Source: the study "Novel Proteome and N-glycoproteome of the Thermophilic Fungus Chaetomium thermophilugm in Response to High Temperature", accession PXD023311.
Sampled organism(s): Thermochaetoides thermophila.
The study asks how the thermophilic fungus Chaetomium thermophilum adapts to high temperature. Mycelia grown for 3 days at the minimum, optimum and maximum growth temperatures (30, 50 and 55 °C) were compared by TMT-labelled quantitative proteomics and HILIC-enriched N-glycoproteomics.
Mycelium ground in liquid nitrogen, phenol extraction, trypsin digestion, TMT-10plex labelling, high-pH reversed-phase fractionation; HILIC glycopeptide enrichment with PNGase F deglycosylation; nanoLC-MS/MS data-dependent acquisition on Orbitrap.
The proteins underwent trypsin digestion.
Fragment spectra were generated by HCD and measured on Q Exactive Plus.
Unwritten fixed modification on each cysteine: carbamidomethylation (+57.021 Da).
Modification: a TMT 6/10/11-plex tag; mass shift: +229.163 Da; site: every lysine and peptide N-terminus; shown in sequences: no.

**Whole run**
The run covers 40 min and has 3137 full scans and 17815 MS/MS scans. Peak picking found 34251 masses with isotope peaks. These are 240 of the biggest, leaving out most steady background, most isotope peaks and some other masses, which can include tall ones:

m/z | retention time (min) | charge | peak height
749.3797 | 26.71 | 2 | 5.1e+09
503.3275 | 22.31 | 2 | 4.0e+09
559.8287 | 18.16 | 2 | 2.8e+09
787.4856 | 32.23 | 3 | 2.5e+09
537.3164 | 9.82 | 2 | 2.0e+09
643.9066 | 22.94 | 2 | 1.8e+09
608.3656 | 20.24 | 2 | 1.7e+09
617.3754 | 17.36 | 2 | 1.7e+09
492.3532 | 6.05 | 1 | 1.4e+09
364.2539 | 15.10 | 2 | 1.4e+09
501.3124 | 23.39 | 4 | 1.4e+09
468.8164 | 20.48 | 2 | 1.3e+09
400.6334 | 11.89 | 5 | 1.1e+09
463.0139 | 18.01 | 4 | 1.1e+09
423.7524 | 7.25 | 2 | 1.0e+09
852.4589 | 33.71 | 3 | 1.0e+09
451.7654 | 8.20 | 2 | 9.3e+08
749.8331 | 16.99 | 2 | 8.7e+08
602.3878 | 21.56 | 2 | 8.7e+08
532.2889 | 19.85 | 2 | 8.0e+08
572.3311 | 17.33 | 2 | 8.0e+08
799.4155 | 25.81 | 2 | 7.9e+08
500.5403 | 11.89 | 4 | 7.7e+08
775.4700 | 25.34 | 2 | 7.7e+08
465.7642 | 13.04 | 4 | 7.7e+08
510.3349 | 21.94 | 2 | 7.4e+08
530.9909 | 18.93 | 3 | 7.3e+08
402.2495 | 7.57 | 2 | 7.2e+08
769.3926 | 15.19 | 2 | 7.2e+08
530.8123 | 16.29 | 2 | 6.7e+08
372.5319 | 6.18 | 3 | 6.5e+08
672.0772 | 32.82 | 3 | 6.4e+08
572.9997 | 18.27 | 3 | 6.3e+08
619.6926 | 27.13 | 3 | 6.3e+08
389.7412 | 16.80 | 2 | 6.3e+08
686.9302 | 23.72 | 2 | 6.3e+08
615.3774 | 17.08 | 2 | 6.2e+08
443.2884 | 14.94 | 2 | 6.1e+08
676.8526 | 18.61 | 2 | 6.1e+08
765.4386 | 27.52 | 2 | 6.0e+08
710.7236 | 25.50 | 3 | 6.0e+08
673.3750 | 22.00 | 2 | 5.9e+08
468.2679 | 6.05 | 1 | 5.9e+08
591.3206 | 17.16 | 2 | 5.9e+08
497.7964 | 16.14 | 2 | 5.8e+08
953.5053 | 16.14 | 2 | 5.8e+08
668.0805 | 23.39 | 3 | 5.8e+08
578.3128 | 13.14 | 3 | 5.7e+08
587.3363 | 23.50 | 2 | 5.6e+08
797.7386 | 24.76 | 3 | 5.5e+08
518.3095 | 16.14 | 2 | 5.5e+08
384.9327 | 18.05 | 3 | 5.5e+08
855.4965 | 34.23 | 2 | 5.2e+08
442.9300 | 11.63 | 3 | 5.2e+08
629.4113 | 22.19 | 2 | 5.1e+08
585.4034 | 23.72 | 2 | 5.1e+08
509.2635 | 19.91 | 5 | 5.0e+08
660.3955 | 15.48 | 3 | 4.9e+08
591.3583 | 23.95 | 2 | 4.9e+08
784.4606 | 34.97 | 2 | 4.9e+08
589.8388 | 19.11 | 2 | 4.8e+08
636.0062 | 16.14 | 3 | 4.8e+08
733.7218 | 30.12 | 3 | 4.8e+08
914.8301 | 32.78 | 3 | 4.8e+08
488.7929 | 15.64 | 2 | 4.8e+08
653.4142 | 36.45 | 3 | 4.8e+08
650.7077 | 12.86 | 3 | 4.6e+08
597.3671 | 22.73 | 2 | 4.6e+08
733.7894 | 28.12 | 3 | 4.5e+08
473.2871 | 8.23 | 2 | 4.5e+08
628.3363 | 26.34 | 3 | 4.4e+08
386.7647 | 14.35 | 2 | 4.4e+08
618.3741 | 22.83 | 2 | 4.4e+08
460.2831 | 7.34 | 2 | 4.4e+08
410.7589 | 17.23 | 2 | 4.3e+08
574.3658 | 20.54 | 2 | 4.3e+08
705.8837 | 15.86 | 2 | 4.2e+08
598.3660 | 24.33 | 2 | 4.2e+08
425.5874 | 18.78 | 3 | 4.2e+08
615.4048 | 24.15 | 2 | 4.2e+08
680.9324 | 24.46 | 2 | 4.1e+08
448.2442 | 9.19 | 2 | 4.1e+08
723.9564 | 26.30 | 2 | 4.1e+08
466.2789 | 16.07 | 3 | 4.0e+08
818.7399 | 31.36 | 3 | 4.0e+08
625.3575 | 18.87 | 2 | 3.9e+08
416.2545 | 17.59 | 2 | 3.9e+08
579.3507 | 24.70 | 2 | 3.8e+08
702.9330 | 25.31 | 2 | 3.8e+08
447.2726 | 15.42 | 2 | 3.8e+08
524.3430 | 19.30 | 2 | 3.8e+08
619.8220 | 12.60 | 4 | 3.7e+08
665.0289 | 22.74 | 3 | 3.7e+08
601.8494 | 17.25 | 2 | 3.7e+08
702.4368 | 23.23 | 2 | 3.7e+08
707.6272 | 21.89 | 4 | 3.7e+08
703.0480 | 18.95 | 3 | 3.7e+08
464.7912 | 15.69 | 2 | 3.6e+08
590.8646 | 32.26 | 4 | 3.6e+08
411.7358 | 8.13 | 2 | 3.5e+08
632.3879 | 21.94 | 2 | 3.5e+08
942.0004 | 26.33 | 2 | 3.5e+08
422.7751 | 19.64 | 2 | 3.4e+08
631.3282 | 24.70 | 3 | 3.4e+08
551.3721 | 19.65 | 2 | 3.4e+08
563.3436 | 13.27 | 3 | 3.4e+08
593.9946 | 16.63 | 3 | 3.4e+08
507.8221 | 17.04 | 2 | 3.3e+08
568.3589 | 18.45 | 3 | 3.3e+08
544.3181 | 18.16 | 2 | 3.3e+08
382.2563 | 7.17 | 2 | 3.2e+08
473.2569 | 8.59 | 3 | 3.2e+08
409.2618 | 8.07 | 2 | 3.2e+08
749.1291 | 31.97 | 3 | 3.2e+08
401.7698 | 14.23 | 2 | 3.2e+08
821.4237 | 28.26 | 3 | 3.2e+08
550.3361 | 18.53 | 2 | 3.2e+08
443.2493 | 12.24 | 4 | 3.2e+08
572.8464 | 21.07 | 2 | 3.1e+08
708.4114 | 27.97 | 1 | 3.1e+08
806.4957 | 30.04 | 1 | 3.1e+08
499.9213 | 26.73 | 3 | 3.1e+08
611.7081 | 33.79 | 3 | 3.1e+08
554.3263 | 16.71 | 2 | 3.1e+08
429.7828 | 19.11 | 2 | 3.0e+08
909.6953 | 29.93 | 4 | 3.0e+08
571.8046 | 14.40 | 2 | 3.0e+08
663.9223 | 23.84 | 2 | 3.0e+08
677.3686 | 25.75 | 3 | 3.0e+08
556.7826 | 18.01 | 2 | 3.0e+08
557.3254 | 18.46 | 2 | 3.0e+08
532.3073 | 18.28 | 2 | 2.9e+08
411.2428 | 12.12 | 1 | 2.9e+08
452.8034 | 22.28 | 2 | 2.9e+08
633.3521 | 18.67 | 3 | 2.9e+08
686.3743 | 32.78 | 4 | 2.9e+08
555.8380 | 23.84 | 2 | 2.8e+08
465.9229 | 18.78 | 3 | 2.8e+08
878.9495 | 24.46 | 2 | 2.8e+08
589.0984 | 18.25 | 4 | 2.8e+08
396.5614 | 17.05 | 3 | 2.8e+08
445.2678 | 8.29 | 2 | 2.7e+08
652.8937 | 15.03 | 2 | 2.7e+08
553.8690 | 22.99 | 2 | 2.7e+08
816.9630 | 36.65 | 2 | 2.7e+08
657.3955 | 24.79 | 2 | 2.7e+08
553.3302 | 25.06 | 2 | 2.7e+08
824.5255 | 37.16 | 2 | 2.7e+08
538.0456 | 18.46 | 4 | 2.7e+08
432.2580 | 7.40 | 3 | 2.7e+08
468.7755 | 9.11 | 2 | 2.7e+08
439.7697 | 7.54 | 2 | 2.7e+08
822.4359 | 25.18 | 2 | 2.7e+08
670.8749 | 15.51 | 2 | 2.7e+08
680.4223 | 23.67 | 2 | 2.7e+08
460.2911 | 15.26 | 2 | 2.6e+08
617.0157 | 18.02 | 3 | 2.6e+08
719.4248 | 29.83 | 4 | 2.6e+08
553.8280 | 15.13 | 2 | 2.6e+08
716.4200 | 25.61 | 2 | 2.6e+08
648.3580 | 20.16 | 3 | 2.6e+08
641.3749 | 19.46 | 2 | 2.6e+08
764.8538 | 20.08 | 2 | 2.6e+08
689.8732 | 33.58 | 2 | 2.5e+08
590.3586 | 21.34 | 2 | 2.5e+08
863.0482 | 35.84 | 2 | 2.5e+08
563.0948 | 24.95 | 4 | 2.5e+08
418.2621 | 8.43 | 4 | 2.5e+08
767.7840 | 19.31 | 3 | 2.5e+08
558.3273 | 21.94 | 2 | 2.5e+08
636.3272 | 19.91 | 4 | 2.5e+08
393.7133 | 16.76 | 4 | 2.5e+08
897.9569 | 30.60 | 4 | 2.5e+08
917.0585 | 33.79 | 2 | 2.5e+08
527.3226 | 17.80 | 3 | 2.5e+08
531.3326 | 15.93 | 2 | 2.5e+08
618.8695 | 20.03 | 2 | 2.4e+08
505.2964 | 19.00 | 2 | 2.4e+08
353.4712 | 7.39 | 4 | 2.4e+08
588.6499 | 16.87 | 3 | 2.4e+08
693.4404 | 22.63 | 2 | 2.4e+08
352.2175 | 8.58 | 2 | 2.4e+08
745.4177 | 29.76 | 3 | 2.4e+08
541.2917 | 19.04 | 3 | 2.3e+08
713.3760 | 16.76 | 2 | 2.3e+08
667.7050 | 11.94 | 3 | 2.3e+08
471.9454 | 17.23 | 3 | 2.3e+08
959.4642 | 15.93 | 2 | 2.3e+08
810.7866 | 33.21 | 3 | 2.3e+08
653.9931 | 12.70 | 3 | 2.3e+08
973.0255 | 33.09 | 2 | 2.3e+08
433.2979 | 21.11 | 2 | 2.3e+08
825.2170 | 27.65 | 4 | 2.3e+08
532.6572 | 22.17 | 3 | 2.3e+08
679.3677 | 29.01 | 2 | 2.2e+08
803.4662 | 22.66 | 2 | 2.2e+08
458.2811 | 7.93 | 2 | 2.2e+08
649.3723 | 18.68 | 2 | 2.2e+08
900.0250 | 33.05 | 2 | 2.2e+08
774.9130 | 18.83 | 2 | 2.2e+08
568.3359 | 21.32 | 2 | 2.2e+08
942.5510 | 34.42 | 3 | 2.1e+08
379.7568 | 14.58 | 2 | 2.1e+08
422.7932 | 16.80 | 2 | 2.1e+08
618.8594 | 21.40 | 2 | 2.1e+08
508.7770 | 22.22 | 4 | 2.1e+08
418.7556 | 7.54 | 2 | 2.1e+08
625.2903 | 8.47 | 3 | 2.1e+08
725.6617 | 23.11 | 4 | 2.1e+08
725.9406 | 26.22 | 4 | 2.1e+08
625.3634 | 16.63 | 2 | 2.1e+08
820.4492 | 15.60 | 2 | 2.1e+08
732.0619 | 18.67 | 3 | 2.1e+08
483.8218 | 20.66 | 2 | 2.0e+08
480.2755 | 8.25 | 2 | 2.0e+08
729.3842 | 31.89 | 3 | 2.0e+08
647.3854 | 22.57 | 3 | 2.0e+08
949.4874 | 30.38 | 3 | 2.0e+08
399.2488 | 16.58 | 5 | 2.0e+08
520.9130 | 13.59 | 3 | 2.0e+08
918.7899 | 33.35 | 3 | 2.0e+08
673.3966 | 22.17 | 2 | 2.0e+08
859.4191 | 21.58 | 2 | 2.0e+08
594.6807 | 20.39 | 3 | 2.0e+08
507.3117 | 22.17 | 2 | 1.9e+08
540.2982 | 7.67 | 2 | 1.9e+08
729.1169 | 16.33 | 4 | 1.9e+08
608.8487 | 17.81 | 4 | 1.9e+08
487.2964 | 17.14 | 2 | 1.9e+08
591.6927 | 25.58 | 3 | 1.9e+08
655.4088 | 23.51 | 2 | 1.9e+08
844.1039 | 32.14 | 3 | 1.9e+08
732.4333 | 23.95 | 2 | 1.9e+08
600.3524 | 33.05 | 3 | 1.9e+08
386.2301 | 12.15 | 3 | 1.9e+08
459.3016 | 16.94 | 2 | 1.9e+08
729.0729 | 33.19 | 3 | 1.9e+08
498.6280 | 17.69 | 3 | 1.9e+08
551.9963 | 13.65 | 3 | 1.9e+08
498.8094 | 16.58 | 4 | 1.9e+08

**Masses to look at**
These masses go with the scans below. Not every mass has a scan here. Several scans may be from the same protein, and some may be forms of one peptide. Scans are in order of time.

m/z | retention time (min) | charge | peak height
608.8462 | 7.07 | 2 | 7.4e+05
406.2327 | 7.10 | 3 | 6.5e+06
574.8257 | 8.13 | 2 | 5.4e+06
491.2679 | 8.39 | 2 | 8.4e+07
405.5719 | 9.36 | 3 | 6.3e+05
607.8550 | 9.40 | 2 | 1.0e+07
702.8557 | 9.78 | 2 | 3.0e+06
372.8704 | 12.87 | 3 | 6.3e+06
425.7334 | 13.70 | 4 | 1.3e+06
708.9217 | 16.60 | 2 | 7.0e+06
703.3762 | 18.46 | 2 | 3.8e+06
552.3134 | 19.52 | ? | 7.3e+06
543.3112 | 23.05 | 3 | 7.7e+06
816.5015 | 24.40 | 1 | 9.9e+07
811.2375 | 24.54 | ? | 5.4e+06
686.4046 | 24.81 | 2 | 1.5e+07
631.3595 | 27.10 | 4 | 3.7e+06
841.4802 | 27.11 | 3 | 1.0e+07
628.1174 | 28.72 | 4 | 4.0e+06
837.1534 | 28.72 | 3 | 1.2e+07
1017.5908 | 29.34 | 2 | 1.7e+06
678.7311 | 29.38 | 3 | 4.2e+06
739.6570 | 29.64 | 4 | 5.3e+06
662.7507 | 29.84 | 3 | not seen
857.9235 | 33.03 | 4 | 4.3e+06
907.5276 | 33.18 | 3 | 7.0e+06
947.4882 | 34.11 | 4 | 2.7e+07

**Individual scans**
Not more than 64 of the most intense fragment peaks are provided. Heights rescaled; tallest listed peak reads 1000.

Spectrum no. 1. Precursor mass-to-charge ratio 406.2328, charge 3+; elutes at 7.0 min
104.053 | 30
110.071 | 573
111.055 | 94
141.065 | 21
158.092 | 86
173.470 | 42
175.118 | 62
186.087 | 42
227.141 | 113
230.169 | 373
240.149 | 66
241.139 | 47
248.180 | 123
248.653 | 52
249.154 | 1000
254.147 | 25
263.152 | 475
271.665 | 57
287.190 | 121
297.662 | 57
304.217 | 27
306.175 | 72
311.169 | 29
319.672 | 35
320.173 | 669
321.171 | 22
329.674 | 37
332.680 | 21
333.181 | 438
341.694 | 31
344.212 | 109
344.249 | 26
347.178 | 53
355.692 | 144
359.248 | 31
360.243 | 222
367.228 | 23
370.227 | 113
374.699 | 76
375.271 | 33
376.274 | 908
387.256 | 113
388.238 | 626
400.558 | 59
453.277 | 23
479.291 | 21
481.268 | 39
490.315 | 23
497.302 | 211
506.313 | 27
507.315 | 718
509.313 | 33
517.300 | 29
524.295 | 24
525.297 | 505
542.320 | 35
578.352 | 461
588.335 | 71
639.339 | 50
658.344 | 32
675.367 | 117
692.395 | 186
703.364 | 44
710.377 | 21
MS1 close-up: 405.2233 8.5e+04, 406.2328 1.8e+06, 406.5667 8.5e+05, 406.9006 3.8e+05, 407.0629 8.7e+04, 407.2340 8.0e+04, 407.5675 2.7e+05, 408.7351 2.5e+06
Peaks accounted for: 104.053 imm M, 110.071 imm H, 158.092 int(NA-CO), 186.087 int(NA), 230.169 whole tag, 254.147 b3-H2O²⁺, 263.152 b3²⁺, 287.190 b1, 311.169 b4-H2O²⁺, 320.173 b4²⁺, 347.178 b5-NH3²⁺, 355.692 b5²⁺, 359.248 y1-NH3, 360.243 a2, 370.227 b2-H2O, 376.274 y1, 388.238 b2, 400.558 prec-NH3³⁺, 497.302 a3, 507.315 y2, 525.297 b3, 578.352 y3, 639.339 b4, 675.367 y4-NH3, 692.395 y4, 710.377 b5
Proposed peptides:
* GTHNAMK, probability 0.99
Source protein: Electron transfer flavoprotein-ubiquinone oxidoreductase (CTHT_0042730, G0SAL7, Chaetomium thermophilum)

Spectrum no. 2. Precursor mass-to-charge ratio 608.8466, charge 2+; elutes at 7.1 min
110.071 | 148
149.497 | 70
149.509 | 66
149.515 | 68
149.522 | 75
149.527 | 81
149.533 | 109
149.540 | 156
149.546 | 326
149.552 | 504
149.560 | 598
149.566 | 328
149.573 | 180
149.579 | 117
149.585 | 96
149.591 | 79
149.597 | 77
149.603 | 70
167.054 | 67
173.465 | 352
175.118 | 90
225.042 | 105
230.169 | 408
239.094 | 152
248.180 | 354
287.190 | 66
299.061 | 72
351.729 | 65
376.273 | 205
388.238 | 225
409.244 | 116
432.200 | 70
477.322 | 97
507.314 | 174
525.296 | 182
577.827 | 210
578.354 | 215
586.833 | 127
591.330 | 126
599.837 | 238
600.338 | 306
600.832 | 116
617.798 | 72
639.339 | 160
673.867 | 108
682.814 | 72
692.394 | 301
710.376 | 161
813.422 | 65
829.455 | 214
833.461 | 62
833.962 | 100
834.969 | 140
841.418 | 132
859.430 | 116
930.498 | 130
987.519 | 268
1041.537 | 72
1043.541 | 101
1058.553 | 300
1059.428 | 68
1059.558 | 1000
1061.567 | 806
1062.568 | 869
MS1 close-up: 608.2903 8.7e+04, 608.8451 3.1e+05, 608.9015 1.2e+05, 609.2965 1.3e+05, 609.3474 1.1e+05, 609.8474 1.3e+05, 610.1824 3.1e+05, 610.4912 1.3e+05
Same neutral mass as scan 1, at another charge and at about the same time. Recurring here: scan 1's b2, b3, b4, b5, y1, y2, y3 and y4.
Peaks accounted for: 110.071 imm H, 230.169 whole tag, 287.190 b1, 376.273 y1, 388.238 b2, 507.314 y2, 525.296 b3, 578.354 y3, 599.837 prec-H2O²⁺, 600.338 prec-NH3²⁺, 639.339 b4, 692.394 y4, 710.376 b5, 813.422 a6, 829.455 y5, 841.418 b6, 930.498 y6
Proposed peptides:
* GTHNAMK, probability 0.99
Source protein: Electron transfer flavoprotein-ubiquinone oxidoreductase (CTHT_0042730, G0SAL7, Chaetomium thermophilum)

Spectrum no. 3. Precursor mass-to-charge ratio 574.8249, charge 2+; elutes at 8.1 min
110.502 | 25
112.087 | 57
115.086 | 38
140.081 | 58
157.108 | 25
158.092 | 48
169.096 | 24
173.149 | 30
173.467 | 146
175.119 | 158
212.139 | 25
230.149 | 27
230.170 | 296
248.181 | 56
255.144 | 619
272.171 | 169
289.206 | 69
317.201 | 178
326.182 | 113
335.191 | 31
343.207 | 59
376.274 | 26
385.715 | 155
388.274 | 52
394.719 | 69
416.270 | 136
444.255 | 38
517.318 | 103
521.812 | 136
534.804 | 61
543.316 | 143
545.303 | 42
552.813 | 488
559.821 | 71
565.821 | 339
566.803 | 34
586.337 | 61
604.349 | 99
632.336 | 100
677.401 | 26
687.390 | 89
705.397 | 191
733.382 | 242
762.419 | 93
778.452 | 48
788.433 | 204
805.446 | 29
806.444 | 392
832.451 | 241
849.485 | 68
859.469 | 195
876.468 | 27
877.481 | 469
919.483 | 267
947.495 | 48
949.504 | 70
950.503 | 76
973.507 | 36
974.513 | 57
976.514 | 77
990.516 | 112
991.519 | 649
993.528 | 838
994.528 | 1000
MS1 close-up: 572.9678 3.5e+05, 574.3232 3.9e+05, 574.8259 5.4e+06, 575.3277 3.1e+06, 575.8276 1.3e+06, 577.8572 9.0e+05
Peaks accounted for: 112.087 imm R-NH3, 157.108 y1-H2O, 158.092 y1-NH3, 169.096 int(AP), 175.119 y1, 230.170 whole tag, 255.144 y2-NH3, 272.171 y2, 289.206 a1, 317.201 b1, 326.182 y3-NH3, 343.207 y3, 388.274 a2, 416.270 b2, 444.255 y4, 517.318 b3, 545.303 y5, 565.821 prec-H2O²⁺, 586.337 b4-H2O, 604.349 b4, 632.336 y6, 677.401 a5, 687.390 b5-H2O, 705.397 b5, 733.382 y7, 778.452 a6, 788.433 b6-H2O, 806.444 b6, 832.451 y8, 849.485 a7, 859.469 b7-H2O, 877.481 b7
Proposed peptides:
* SVTSTTAPR, probability 0.99
Source protein: non-specific serine/threonine protein kinase (CTHT_0051200, G0SDB6, Chaetomium thermophilum)

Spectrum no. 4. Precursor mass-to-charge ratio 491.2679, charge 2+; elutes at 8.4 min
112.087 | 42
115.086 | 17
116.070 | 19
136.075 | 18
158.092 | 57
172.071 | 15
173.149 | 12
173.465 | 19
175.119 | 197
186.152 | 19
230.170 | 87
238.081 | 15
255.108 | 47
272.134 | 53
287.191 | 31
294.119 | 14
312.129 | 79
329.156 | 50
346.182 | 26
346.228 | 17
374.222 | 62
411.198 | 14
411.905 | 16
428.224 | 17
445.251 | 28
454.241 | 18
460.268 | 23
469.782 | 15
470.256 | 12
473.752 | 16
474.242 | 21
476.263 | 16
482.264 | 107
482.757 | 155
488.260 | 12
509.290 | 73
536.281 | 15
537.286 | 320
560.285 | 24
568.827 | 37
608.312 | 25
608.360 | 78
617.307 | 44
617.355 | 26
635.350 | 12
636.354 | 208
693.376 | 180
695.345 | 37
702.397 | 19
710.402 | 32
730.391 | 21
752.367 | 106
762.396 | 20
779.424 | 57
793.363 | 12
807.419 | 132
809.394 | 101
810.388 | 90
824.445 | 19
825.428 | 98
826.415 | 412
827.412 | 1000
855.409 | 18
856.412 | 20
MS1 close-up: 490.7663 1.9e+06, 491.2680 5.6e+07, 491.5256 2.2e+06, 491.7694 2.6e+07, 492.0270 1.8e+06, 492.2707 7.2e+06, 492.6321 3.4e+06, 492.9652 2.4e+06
Peaks accounted for: 112.087 imm R-NH3, 136.075 imm Y, 158.092 y1-NH3, 175.119 y1, 230.170 whole tag, 272.134 y2-NH3, 287.191 b1, 329.156 y3-NH3, 346.182 y3, 346.228 a2, 374.222 b2, 428.224 y4-NH3, 445.251 y4, 482.264 prec-H2O²⁺, 482.757 prec-NH3²⁺, 509.290 a3, 537.286 b3, 608.312 y5, 608.360 a4, 636.354 b4, 693.376 b5, 695.345 y6, 779.424 a6, 807.419 b6
Proposed peptides:
* GSYVGNR, probability 0.99
Source protein: alcohol dehydrogenase (CTHT_0004620, G0RXX4, Chaetomium thermophilum)
Likely interfering peptide: NTDGLPPKGHAAGNR (4+), giving 488.260 y5, 560.285 b3, 617.307 b4, 730.391 b5

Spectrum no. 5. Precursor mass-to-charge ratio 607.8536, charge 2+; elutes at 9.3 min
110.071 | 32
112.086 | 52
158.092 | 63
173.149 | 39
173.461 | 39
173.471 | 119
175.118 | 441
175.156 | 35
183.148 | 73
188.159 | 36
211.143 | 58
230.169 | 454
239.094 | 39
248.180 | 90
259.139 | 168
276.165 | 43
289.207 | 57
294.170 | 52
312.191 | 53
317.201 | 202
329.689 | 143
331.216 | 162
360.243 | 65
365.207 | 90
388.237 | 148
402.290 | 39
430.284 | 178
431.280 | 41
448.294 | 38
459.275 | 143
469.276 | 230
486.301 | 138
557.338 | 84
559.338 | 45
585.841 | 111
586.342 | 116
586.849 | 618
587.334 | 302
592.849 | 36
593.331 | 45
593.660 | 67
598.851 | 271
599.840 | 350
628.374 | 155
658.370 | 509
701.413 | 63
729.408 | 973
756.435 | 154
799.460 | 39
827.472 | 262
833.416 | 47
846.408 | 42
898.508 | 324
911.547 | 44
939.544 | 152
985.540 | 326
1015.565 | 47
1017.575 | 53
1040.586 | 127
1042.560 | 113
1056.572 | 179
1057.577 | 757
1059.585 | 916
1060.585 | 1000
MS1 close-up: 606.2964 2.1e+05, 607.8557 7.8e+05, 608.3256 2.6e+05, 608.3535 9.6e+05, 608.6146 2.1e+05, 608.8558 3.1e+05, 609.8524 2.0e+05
Peaks accounted for: 112.086 imm R-NH3, 158.092 y1-NH3, 175.118 y1, 183.148 int(PI-CO), 211.143 int(PI), 230.169 whole tag, 259.139 y2-NH3, 276.165 y2, 289.207 a1, 312.191 int(PIT), 317.201 b1, 360.243 a2, 388.237 b2, 431.280 a3, 459.275 b3, 469.276 y4-NH3, 486.301 y4, 557.338 y5, 559.338 a4, 587.334 b4, 598.851 prec-H2O²⁺, 628.374 y6, 658.370 b5, 701.413 a6, 729.408 b6, 756.435 y7, 827.472 y8, 898.508 y9, 911.547 a8, 939.544 b8, 1040.586 b9
Proposed peptides:
* SAAQAAPITR, probability 0.99
Source protein: Nucleoporin NUP37 (NUP37, G0S2X1, Chaetomium thermophilum)

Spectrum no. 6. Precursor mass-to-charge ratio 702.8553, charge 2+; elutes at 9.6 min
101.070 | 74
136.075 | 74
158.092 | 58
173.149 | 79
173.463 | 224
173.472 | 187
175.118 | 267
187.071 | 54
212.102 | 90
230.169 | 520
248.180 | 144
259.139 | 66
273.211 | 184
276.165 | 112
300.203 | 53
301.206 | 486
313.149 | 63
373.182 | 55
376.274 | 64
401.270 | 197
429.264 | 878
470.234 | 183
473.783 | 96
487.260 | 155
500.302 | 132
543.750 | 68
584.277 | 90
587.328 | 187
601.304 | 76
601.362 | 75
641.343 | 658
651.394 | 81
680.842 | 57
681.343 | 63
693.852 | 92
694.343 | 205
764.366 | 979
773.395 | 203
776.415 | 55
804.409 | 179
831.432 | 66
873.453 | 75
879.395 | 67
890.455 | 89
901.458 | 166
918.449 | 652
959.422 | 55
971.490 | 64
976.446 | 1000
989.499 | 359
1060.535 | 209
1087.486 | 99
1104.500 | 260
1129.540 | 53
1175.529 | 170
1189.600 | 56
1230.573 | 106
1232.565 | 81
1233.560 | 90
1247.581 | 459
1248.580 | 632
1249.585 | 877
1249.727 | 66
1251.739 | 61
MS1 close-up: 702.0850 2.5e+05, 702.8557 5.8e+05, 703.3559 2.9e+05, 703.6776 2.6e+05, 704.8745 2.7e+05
Peaks accounted for: 101.070 imm Q, 136.075 imm Y, 158.092 y1-NH3, 175.118 y1, 212.102 int(NP), 230.169 whole tag, 259.139 y2-NH3, 273.211 a1, 276.165 y2, 301.206 b1, 313.149 int(PNT), 373.182 y3-NH3, 401.270 a2, 429.264 b2, 470.234 y4-NH3, 487.260 y4, 543.750 y9-H2O²⁺, 584.277 y5-NH3, 601.304 y5, 641.343 b4, 693.852 prec-H2O²⁺, 694.343 prec-NH3²⁺, 764.366 y6, 776.415 a5, 804.409 b5, 879.395 y7, 890.455 a6, 918.449 b6, 959.422 y8-NH3, 976.446 y8, 1087.486 y9-NH3, 1104.500 y9, 1129.540 b8
Proposed peptides:
* AQPDYNPNTR, probability 0.99
Source protein: 5'-3' exoribonuclease 1 (CTHT_0028500, G0S7R0, Chaetomium thermophilum)

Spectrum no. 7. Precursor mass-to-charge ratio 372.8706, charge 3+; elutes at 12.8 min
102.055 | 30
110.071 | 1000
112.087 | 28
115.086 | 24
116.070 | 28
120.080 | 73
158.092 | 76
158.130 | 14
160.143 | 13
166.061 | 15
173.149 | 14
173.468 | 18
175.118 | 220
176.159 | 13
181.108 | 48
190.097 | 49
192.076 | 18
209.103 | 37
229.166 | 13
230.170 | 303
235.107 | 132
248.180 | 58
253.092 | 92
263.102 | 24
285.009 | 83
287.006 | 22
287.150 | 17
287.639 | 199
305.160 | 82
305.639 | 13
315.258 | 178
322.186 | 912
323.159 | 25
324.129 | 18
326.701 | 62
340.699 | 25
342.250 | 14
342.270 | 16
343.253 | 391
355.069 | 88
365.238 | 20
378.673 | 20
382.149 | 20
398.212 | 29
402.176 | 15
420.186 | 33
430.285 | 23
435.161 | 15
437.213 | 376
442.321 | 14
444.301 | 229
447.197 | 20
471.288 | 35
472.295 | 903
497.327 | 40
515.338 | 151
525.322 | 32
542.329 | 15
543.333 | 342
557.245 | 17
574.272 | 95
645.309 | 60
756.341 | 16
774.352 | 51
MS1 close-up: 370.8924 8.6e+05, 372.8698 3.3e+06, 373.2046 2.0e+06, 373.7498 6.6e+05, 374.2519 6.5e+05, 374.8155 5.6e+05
Peaks accounted for: 102.055 imm E, 110.071 imm H, 112.087 imm R-NH3, 120.080 imm F, 158.092 y1-NH3, 175.118 y1, 181.108 int(AH-CO), 209.103 int(AH), 230.170 whole tag, 235.107 int(DF-CO), 253.092 int(HD), 263.102 int(DF), 287.639 y4²⁺, 305.160 y2-NH3, 315.258 a1, 322.186 y2, 323.159 y5²⁺, 324.129 int(AHD), 340.699 b4²⁺, 343.253 b1, 378.673 y6-H2O²⁺, 398.212 b5²⁺, 420.186 y3-NH3, 437.213 y3, 444.301 a2, 472.295 b2, 515.338 a3, 525.322 b3-H2O, 543.333 b3, 557.245 y4-NH3, 574.272 y4, 645.309 y5, 756.341 y6-H2O, 774.352 y6
Proposed peptides:
* LEAHDFR, probability 0.99
Source protein: Mediator of RNA polymerase II transcription subunit 5 (MED5, G0SGD2, Chaetomium thermophilum)

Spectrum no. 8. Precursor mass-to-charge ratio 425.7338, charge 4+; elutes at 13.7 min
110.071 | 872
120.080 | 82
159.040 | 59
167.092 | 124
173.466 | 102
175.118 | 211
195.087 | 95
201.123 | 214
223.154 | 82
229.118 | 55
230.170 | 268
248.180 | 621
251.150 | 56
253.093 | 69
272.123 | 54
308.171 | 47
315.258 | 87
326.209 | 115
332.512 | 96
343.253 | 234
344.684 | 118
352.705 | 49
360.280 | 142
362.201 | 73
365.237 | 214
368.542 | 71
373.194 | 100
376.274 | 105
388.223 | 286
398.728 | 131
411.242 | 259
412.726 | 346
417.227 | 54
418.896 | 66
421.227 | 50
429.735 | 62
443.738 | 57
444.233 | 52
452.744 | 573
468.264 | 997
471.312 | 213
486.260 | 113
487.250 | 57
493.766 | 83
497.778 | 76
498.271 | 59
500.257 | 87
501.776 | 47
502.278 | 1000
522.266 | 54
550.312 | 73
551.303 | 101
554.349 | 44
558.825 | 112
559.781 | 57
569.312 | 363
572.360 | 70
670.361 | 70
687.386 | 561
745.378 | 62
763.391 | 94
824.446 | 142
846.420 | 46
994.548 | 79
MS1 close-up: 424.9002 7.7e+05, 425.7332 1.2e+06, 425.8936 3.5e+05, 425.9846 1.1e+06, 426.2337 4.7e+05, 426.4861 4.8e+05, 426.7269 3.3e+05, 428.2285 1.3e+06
Peaks accounted for: no ion series assigned
Proposed peptides: unassigned

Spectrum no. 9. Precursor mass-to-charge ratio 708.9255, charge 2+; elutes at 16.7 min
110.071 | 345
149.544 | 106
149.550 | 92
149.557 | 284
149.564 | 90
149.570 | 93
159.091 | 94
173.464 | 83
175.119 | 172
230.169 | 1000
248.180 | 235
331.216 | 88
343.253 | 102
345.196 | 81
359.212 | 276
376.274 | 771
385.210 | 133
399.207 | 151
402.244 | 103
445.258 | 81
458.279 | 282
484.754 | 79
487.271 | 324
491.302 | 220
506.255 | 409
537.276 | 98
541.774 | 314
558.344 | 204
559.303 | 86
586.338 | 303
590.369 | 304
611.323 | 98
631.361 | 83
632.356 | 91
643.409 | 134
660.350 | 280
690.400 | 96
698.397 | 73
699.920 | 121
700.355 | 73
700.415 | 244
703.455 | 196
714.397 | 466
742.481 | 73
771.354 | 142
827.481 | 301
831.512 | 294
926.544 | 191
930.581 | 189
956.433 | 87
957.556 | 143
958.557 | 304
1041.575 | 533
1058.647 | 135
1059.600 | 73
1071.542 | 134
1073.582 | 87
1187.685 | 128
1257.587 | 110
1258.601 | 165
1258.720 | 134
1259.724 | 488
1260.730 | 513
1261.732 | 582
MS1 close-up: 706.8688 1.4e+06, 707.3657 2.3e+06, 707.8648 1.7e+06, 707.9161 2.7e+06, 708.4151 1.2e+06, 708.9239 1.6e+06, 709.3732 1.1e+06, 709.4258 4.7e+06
Peaks accounted for: 230.169 whole tag, 331.216 a1, 359.212 b1, 376.274 y1, 487.271 b2, 491.302 y2, 558.344 a3, 586.338 b3, 590.369 y3, 699.920 prec-H2O²⁺, 700.415 prec-NH3²⁺, 703.455 y4, 714.397 b4, 827.481 b5, 831.512 y5, 926.544 b6, 930.581 y6, 1041.575 b7, 1058.647 y7
Proposed peptides:
* EQVQIVDK, probability 0.99
Source protein: Transcription initiation factor IIF subunit beta (CTHT_0003460, G0RZM2, Chaetomium thermophilum)

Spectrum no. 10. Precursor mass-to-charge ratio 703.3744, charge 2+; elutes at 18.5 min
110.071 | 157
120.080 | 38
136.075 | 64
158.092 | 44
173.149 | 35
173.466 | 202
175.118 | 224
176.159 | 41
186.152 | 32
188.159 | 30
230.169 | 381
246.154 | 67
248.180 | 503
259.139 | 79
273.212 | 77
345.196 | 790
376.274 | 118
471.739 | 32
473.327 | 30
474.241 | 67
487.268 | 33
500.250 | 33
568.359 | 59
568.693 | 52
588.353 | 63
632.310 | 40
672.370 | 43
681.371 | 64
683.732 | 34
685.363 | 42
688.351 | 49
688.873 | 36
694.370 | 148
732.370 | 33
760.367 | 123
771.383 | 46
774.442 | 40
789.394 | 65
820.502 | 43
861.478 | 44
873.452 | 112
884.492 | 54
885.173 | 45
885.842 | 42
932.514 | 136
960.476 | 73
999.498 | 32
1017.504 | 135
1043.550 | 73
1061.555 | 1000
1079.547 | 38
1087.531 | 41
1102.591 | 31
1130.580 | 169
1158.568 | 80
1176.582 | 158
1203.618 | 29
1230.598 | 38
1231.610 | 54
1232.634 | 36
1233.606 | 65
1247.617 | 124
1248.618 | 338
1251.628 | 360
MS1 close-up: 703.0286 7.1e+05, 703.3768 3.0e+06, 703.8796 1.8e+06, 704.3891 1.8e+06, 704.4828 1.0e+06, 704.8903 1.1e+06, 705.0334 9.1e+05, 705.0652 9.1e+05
Peaks accounted for: 158.092 y1-NH3, 175.118 y1, 230.169 whole tag, 259.139 y2-NH3, 345.196 b1, 474.241 b2, 632.310 b4, 694.370 prec-H2O²⁺, 732.370 a6, 760.367 b6, 774.442 y8, 861.478 y9, 873.452 b7, 932.514 y10, 960.476 b8, 999.498 b9-H2O, 1017.504 b9, 1043.550 y11-H2O, 1061.555 y11, 1102.591 a10, 1130.580 b10
Proposed peptides:
* N(deam)EASGALSGLTR, probability 0.99
Source protein: threonine--tRNA ligase (CTHT_0048800, G0SB41, Chaetomium thermophilum)

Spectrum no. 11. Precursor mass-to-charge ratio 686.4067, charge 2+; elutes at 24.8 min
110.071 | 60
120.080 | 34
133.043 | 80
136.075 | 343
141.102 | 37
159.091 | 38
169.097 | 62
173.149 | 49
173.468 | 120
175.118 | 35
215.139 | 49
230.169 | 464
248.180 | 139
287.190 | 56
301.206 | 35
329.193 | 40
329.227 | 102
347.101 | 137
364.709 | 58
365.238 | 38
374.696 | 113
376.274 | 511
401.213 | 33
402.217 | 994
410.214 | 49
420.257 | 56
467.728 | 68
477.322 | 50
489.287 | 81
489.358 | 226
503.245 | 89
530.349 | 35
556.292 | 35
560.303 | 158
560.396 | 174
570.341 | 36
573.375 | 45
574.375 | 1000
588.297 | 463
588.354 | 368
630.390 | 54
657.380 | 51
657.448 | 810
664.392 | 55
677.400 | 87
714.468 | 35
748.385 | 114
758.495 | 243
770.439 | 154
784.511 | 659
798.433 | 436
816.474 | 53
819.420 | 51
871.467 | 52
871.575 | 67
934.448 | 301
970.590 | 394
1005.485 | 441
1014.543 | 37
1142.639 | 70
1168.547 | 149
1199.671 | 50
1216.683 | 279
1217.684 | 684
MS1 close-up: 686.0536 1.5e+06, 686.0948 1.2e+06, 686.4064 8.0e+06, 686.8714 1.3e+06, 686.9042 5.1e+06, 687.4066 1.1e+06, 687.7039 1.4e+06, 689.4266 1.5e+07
Peaks accounted for: 159.091 imm W, 230.169 whole tag, 287.190 b1, 376.274 y1, 402.217 b2, 477.322 y2, 560.303 a3, 574.375 y3, 588.297 b3, 677.400 prec-H2O²⁺, 770.439 a5, 784.511 y5, 798.433 b5, 970.590 y6
Proposed peptides:
* GDWPLPTK, probability 0.99
Source protein: alcohol dehydrogenase (CTHT_0004620, G0RXX4, Chaetomium thermophilum)

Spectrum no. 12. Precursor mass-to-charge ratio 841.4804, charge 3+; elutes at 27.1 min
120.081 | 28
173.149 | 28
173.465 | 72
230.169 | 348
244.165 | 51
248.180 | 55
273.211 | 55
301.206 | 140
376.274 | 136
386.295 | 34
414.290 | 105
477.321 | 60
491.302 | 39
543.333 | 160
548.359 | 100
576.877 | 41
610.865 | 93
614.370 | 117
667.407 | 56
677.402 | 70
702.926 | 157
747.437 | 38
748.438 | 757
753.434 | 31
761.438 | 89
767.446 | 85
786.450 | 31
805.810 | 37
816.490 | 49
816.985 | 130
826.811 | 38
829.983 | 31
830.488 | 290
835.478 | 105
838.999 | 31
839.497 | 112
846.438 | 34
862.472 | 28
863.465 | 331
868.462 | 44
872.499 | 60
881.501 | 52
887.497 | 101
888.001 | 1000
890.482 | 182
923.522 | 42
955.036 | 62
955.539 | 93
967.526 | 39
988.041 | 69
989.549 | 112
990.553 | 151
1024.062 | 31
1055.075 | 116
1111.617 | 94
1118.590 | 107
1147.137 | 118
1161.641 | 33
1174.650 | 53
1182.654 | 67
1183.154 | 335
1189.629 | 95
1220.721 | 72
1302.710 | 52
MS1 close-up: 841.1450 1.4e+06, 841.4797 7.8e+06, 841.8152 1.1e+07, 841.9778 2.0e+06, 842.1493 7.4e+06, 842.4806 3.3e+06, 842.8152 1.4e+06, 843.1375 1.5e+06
Peaks accounted for: 120.081 imm F, 230.169 whole tag, 273.211 a1, 301.206 b1, 376.274 y1, 386.295 a2, 414.290 b2, 477.321 y2, 543.333 b3, 548.359 y3, 610.865 y7²⁺, 614.370 b4, 667.407 y8²⁺, 677.402 y4, 702.926 y9²⁺, 748.438 y5, 761.438 b5, 767.446 y10²⁺, 816.985 y11²⁺, 830.488 b11²⁺, 835.478 prec-H2O³⁺, 846.438 y6-NH3, 863.465 y6, 872.499 y12-H2O²⁺, 881.501 y12²⁺, 888.001 b12²⁺, 890.482 b6, 923.522 b13²⁺, 955.036 y13²⁺, 955.539 y13²⁺ 13C, 988.041 b14²⁺, 989.549 b7, 990.553 y14²⁺, 1055.075 y15²⁺, 1111.617 y16²⁺, 1118.590 b8, 1189.629 b9, 1220.721 y7, 1302.710 b10
Proposed peptides:
* AIEAFEVEAIKN(deam)AEATK, probability 0.99
Source protein: ATP synthase subunit d, mitochondrial (CTHT_0014470, G0S1Q8, Chaetomium thermophilum)

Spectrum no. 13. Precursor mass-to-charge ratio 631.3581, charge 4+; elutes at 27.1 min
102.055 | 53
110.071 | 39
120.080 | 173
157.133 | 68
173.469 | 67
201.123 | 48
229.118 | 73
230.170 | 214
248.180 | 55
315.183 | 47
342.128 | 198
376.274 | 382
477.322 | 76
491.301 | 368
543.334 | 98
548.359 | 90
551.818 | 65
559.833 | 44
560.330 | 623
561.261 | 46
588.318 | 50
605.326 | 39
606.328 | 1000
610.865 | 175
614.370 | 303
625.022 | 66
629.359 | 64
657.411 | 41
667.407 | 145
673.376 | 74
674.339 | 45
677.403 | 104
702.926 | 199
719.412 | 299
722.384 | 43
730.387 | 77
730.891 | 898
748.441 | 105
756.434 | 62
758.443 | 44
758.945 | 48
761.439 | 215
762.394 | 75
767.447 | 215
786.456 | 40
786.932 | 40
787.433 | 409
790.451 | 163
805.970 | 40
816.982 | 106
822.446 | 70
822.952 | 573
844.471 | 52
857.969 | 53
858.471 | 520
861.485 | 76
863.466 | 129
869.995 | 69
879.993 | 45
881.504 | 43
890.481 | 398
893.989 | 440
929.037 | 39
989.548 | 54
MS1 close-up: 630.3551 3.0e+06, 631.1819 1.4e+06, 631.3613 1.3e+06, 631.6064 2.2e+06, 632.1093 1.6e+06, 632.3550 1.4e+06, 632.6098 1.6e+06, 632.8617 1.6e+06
The same neutral mass as scan 12, in a different charge state and at about the same time. The peaks in common include that scan's y5, y6, y7²⁺, y8²⁺, y9²⁺, y10²⁺, y11²⁺ and y12²⁺.
Peaks accounted for: 102.055 imm E, 120.080 imm F, 230.170 whole tag, 376.274 y1, 477.322 y2, 543.334 b3, 548.359 y3, 610.865 y7²⁺, 614.370 b4, 657.411 int(AIKN(deam)), 667.407 y8²⁺, 677.403 y4, 702.926 y9²⁺, 748.441 y5, 758.443 y10-H2O²⁺, 758.945 y10-H2O²⁺ 13C, 761.439 b5, 767.447 y10²⁺, 816.982 y11²⁺, 863.466 y6, 881.504 y12²⁺, 890.481 b6, 989.548 b7
Proposed peptides:
* AIEAFEVEAIKN(deam)AEATK, probability 0.90
Source protein: ATP synthase subunit d, mitochondrial (CTHT_0014470, G0S1Q8, Chaetomium thermophilum)

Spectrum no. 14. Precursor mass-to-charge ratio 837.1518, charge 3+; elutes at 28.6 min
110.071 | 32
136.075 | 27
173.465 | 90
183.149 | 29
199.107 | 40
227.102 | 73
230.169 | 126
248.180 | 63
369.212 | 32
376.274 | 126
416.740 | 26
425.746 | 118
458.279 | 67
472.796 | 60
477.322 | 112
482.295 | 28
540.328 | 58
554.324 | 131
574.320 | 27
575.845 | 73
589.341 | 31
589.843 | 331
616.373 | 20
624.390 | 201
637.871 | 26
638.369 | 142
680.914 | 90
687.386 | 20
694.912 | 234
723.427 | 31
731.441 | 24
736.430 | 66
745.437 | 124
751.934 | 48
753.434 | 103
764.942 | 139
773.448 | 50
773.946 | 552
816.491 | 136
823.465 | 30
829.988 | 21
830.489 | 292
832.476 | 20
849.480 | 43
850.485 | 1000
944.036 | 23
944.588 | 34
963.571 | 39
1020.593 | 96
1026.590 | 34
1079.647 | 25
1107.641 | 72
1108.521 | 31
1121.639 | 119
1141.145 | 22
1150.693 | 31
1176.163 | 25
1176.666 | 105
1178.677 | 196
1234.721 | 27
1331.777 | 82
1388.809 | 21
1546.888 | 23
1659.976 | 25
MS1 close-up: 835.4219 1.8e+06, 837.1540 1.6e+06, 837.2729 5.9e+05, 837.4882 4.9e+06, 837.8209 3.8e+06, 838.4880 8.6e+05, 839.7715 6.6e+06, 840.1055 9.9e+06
Peaks accounted for: 136.075 imm Y, 199.107 int(PE-CO), 227.102 int(PE), 230.169 whole tag, 369.212 int(PITG), 376.274 y1, 416.740 y5-H2O²⁺, 425.746 y5²⁺, 477.322 y2, 482.295 y6²⁺, 624.390 y3, 637.871 b7²⁺, 638.369 b7²⁺ 13C, 736.430 b9-NH3²⁺, 753.434 y4, 764.942 b10-NH3²⁺, 773.448 b10²⁺, 773.946 b10²⁺ 13C, 829.988 b11²⁺, 830.489 b11²⁺ 13C, 832.476 y5-H2O, 850.485 y5, 963.571 y6, 1020.593 y7, 1026.590 y14²⁺, 1121.639 y8, 1234.721 y9, 1331.777 y10
Proposed peptides:
* LNKEYAPITGLPEFTK isolated at M+1, probability 0.90

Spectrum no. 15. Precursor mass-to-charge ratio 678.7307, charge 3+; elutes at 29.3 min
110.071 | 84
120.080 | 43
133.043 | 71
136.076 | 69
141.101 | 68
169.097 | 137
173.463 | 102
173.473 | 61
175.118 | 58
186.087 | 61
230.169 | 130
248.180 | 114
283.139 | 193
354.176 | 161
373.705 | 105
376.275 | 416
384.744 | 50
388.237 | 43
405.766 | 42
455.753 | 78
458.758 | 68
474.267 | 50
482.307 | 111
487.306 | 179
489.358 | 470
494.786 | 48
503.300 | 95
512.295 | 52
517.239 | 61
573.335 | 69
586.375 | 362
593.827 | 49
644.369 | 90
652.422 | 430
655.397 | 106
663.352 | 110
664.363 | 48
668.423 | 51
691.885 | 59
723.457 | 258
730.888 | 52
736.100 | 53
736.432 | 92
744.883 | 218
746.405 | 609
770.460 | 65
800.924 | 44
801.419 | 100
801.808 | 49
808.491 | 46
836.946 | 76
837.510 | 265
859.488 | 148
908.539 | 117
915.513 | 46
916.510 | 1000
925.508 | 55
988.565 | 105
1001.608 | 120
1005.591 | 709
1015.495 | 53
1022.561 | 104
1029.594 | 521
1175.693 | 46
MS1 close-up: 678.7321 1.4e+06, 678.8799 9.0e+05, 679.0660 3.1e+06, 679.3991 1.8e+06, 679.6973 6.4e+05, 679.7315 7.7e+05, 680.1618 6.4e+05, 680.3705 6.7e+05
Peaks accounted for: 133.043 imm C(cam), 136.076 imm Y, 141.101 int(PA-CO), 169.097 int(PA), 186.087 int(AN), 230.169 whole tag, 283.139 int(PAN), 354.176 int(PANA), 376.275 y1, 388.237 b2, 487.306 b3, 489.358 y2, 494.786 y7-NH3²⁺, 503.300 y7²⁺, 517.239 int(PANAY), 586.375 b4, 652.422 y3, 723.457 y4, 746.405 b5, 859.488 b6, 908.539 y6, 916.510 b7, 988.565 y7-NH3, 1005.591 y7, 1029.594 b8, 1175.693 y9
Proposed peptides:
* GTVVCIGLPANAYLK, probability 0.99
Source protein: alcohol dehydrogenase (CTHT_0004620, G0RXX4, Chaetomium thermophilum)

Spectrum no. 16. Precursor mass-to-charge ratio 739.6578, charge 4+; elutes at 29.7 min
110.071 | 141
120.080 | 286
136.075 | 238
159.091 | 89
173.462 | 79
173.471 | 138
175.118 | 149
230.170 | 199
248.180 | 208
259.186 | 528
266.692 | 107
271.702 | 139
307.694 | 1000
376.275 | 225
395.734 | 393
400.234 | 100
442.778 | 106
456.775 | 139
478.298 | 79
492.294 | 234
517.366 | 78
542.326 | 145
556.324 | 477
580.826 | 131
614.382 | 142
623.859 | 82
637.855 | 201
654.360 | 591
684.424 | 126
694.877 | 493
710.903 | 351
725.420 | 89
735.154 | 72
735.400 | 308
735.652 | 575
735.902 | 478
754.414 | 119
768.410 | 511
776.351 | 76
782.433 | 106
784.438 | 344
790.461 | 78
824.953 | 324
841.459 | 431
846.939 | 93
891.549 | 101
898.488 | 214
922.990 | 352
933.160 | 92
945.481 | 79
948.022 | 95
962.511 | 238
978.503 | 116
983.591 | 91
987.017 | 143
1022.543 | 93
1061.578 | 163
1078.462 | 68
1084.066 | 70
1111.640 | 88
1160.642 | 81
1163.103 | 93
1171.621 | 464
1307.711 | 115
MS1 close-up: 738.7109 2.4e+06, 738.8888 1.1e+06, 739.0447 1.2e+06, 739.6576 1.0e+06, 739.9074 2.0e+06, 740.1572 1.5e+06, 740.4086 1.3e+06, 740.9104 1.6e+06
Peaks accounted for: 120.080 imm F, 136.075 imm Y, 175.118 y1, 230.170 whole tag, 266.692 y2²⁺, 307.694 b3²⁺, 395.734 y4²⁺, 400.234 b5²⁺, 456.775 b6²⁺, 492.294 b7²⁺, 556.324 b8²⁺, 580.826 y8²⁺, 614.382 b3, 637.855 b9²⁺, 654.360 y9²⁺, 694.877 b10²⁺, 710.903 y10²⁺, 735.154 prec-H2O⁴⁺, 735.400 prec-NH3⁴⁺, 735.652 prec-NH3⁴⁺ 13C, 735.902 prec-NH3⁴⁺ 13C2, 768.410 b11²⁺, 782.433 b5-NH3, 784.438 y11²⁺, 790.461 y4, 824.953 b12²⁺, 841.459 y12²⁺, 898.488 b13²⁺, 922.990 y13²⁺, 945.481 y6-NH3, 948.022 b14²⁺, 962.511 y6, 978.503 y14-NH3²⁺, 983.591 b7, 987.017 y14²⁺, 1022.543 y15²⁺, 1061.578 y7, 1111.640 b8, 1160.642 y8, 1163.103 y18-NH3²⁺, 1171.621 y18²⁺, 1307.711 y9
Proposed peptides:
* IRN(deam)GQLAQYNFIFVVGDEEKR, probability 0.99
Source protein: threonine--tRNA ligase (CTHT_0048800, G0SB41, Chaetomium thermophilum)

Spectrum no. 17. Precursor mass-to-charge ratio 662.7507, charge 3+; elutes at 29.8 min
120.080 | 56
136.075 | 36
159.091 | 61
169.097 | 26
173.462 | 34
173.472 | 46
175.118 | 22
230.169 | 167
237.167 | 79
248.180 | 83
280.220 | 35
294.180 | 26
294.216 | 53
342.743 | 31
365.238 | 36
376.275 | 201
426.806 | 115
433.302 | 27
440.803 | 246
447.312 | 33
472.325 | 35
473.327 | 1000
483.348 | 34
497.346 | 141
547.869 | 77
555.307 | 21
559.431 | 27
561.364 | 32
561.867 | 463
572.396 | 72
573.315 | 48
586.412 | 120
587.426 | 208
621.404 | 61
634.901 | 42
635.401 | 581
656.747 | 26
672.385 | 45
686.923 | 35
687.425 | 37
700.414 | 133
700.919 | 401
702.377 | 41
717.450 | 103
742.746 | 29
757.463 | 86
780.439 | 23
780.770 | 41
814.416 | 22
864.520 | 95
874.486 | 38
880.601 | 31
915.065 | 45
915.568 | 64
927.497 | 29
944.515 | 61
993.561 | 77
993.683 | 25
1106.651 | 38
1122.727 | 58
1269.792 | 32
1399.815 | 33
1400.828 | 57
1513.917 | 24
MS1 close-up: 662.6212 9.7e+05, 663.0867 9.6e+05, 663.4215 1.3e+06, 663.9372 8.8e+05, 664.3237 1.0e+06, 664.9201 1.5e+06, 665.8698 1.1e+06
Peaks accounted for: 120.080 imm F, 230.169 whole tag, 237.167 y2²⁺, 294.180 int(PPV), 294.216 b1²⁺, 342.743 b2²⁺, 376.275 y1, 440.803 b4²⁺, 473.327 y2, 497.346 b5²⁺, 559.431 a1, 561.867 b6²⁺, 586.412 y3, 587.426 b1, 635.401 b7²⁺, 656.747 prec-H2O³⁺, 700.414 y10²⁺, 700.919 b8²⁺, 717.450 y4, 757.463 b9²⁺, 864.520 y5, 880.601 b4, 993.561 y6, 993.683 b5, 1106.651 y7, 1122.727 b6, 1269.792 b7, 1399.815 y10, 1400.828 b8, 1513.917 b9
Proposed peptides:
* KPPVIEFMIPK, probability 0.99
Source protein: CCAAT-binding factor domain-containing protein (CTHT_0003370, G0RZL4, Chaetomium thermophilum)

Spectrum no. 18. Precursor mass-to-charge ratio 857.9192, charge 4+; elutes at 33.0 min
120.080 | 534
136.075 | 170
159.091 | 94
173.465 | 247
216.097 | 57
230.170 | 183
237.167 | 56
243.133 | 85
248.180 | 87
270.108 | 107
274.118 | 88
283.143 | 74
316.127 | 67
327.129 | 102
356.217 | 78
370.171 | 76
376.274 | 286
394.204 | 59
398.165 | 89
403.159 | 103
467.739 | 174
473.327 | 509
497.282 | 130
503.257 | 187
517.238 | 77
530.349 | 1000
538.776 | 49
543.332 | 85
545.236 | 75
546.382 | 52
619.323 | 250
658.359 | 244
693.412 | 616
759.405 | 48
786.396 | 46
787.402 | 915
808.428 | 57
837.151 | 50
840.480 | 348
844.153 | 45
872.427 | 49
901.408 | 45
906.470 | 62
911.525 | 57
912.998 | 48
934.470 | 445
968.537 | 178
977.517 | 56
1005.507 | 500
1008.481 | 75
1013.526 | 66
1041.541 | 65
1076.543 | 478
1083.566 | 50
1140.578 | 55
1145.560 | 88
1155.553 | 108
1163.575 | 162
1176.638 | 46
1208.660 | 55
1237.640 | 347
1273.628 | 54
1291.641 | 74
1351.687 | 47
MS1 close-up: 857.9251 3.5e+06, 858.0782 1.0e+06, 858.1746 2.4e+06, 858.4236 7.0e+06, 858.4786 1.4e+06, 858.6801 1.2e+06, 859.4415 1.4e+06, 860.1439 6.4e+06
Peaks accounted for: 120.080 imm F, 136.075 imm Y, 159.091 imm W, 216.097 int(SQ), 230.170 whole tag, 237.167 y2²⁺, 243.133 int(EL), 270.108 int(PGD), 274.118 int(SW), 316.127 int(WE), 327.129 int(PGDG), 376.274 y1, 398.165 int(PGDGA), 403.159 int(SWE), 473.327 y2, 530.349 y3, 543.332 b3, 545.236 int(PGDGAF), 619.323 y10²⁺, 658.359 b4, 693.412 y4, 759.405 a5, 787.402 b5, 840.480 y5, 906.470 a6, 911.525 y6, 934.470 b6, 968.537 y7, 977.517 a7, 1005.507 b7, 1076.543 b8, 1083.566 y8, 1140.578 y9, 1145.560 b9-H2O, 1163.575 b9, 1237.640 y10, 1273.628 b10-H2O, 1291.641 b10, 1351.687 y11
Proposed peptides:
* EALDEFAASQN(deam)GVSWELNPGDGAFYGPK, probability 0.75
* EALDEFAASQNGVSWELN(deam)PGDGAFYGPK, probability 0.10
Source protein: threonine--tRNA ligase (CTHT_0048800, G0SB41, Chaetomium thermophilum)

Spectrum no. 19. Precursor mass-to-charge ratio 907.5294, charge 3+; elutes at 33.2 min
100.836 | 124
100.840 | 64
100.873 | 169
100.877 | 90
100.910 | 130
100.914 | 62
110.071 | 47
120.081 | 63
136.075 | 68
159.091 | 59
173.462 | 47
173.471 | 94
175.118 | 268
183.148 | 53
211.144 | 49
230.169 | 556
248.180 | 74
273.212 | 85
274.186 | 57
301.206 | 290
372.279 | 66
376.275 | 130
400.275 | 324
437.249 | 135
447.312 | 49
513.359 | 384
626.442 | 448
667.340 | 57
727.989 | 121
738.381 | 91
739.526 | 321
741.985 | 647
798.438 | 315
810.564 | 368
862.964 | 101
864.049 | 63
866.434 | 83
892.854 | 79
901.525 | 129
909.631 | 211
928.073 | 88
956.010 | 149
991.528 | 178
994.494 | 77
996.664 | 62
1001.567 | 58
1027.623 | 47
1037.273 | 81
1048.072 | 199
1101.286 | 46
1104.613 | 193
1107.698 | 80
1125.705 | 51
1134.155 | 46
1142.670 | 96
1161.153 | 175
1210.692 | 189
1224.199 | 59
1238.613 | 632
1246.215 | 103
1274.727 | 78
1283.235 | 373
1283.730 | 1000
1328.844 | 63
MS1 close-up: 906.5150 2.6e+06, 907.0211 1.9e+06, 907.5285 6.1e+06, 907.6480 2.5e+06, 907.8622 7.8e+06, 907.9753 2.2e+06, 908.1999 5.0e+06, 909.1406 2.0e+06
Peaks accounted for: 120.081 imm F, 136.075 imm Y, 175.118 y1, 230.169 whole tag, 273.212 a1, 274.186 y2, 301.206 b1, 372.279 a2, 400.275 b2, 437.249 y3, 513.359 b3, 626.442 b4, 667.340 y5, 738.381 y6, 739.526 b5, 741.985 b10²⁺, 798.438 y11²⁺, 810.564 b6, 862.964 y12²⁺, 864.049 b12²⁺, 866.434 y7, 901.525 prec-H2O³⁺, 909.631 b7, 928.073 b13²⁺, 956.010 y14²⁺, 991.528 y15²⁺, 994.494 y8, 996.664 b8, 1027.623 b15²⁺, 1048.072 y16²⁺, 1104.613 y17²⁺, 1107.698 b9-H2O, 1125.705 b9, 1134.155 b17-NH3²⁺, 1142.670 b17²⁺, 1161.153 y18²⁺, 1210.692 y19²⁺, 1224.199 b18²⁺, 1238.613 y10
Proposed peptides:
* AVLLLAVSEKPFQQATEYVR, probability 0.99
Source protein: alcohol dehydrogenase (CTHT_0004620, G0RXX4, Chaetomium thermophilum)

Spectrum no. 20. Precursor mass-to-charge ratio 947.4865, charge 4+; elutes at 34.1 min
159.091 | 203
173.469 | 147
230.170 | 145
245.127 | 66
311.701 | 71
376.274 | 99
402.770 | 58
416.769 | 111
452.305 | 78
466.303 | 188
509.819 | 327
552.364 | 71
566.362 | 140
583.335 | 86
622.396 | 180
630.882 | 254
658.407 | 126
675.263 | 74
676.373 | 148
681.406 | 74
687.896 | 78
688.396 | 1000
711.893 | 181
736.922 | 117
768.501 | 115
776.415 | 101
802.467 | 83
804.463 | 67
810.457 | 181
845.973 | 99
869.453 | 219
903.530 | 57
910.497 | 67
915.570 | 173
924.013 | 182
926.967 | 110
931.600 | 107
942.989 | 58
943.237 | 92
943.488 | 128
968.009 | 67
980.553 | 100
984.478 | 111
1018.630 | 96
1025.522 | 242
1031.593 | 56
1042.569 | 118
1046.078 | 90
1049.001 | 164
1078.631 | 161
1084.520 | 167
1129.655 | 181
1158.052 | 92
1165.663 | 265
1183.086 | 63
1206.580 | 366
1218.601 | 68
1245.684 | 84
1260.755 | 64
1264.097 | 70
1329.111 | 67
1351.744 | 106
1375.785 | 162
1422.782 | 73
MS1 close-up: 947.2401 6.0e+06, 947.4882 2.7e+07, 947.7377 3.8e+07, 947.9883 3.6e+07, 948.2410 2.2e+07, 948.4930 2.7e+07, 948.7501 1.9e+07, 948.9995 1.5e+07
Peaks accounted for: no ion series assigned
Proposed peptides: no reliable match

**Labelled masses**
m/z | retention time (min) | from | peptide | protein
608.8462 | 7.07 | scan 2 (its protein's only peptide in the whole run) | GTHNAMK | Electron transfer flavoprotein-ubiquinone oxidoreductase (G0SAL7) (rests on one peptide)
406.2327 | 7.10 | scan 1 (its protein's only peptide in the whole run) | GTHNAMK | Electron transfer flavoprotein-ubiquinone oxidoreductase (G0SAL7) (rests on one peptide)
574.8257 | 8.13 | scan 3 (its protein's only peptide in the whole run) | SVTSTTAPR | non-specific serine/threonine protein kinase (G0SDB6) (rests on one peptide)
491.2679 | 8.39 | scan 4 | GSYVGNR | alcohol dehydrogenase (G0RXX4)
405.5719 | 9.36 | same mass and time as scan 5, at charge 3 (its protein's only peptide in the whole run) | SAAQAAPITR | NUP37 (rests on one peptide)
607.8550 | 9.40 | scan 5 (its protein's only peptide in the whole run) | SAAQAAPITR | NUP37 (rests on one peptide)
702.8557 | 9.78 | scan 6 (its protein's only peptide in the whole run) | AQPDYNPNTR | 5'-3' exoribonuclease 1 (G0S7R0) (rests on one peptide)
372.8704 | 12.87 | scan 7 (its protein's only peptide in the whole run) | LEAHDFR | MED5 (rests on one peptide)
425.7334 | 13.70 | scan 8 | unknown | -
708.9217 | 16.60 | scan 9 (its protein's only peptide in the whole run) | EQVQIVDK | Transcription initiation factor IIF subunit beta (G0RZM2) (rests on one peptide)
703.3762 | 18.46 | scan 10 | N(deam)EASGALSGLTR | threonine--tRNA ligase (G0SB41)
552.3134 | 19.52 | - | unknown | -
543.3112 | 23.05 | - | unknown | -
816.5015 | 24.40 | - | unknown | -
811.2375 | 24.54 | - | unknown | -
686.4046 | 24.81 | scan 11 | GDWPLPTK | alcohol dehydrogenase (G0RXX4)
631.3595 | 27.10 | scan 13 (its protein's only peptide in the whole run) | AIEAFEVEAIKN(deam)AEATK | ATP synthase subunit d, mitochondrial (G0S1Q8) (rests on one peptide)
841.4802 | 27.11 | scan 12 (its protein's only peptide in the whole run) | AIEAFEVEAIKN(deam)AEATK | ATP synthase subunit d, mitochondrial (G0S1Q8) (rests on one peptide)
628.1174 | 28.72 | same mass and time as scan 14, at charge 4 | LNKEYAPITGLPEFTK isolated at M+1 | -
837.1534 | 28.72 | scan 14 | LNKEYAPITGLPEFTK isolated at M+1 | -
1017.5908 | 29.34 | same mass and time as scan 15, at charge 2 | GTVVCIGLPANAYLK | alcohol dehydrogenase (G0RXX4)
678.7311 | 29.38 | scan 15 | GTVVCIGLPANAYLK | alcohol dehydrogenase (G0RXX4)
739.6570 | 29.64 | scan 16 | IRN(deam)GQLAQYNFIFVVGDEEKR | threonine--tRNA ligase (G0SB41)
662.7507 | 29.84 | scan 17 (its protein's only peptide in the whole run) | KPPVIEFMIPK | CCAAT-binding factor domain-containing protein (G0RZL4) (rests on one peptide)
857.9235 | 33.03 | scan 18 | EALDEFAASQN(deam)GVSWELNPGDGAFYGPK (uncertain) | threonine--tRNA ligase (G0SB41)
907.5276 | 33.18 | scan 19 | AVLLLAVSEKPFQQATEYVR | alcohol dehydrogenase (G0RXX4)
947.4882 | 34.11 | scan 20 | unknown | -

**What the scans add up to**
- Scans 4, 11, 15 and 19: 4 peptides of alcohol dehydrogenase (CTHT_0004620, G0RXX4, Chaetomium thermophilum). These scans cover residues 56-63, 247-266, 269-283 and 298-304 of its 353 residues.
- Scans 10, 16 and 18: 3 peptides of threonine--tRNA ligase (CTHT_0048800, G0SB41, Chaetomium thermophilum). These scans cover residues 435-446, 513-540 and 709-729 of its 788 residues.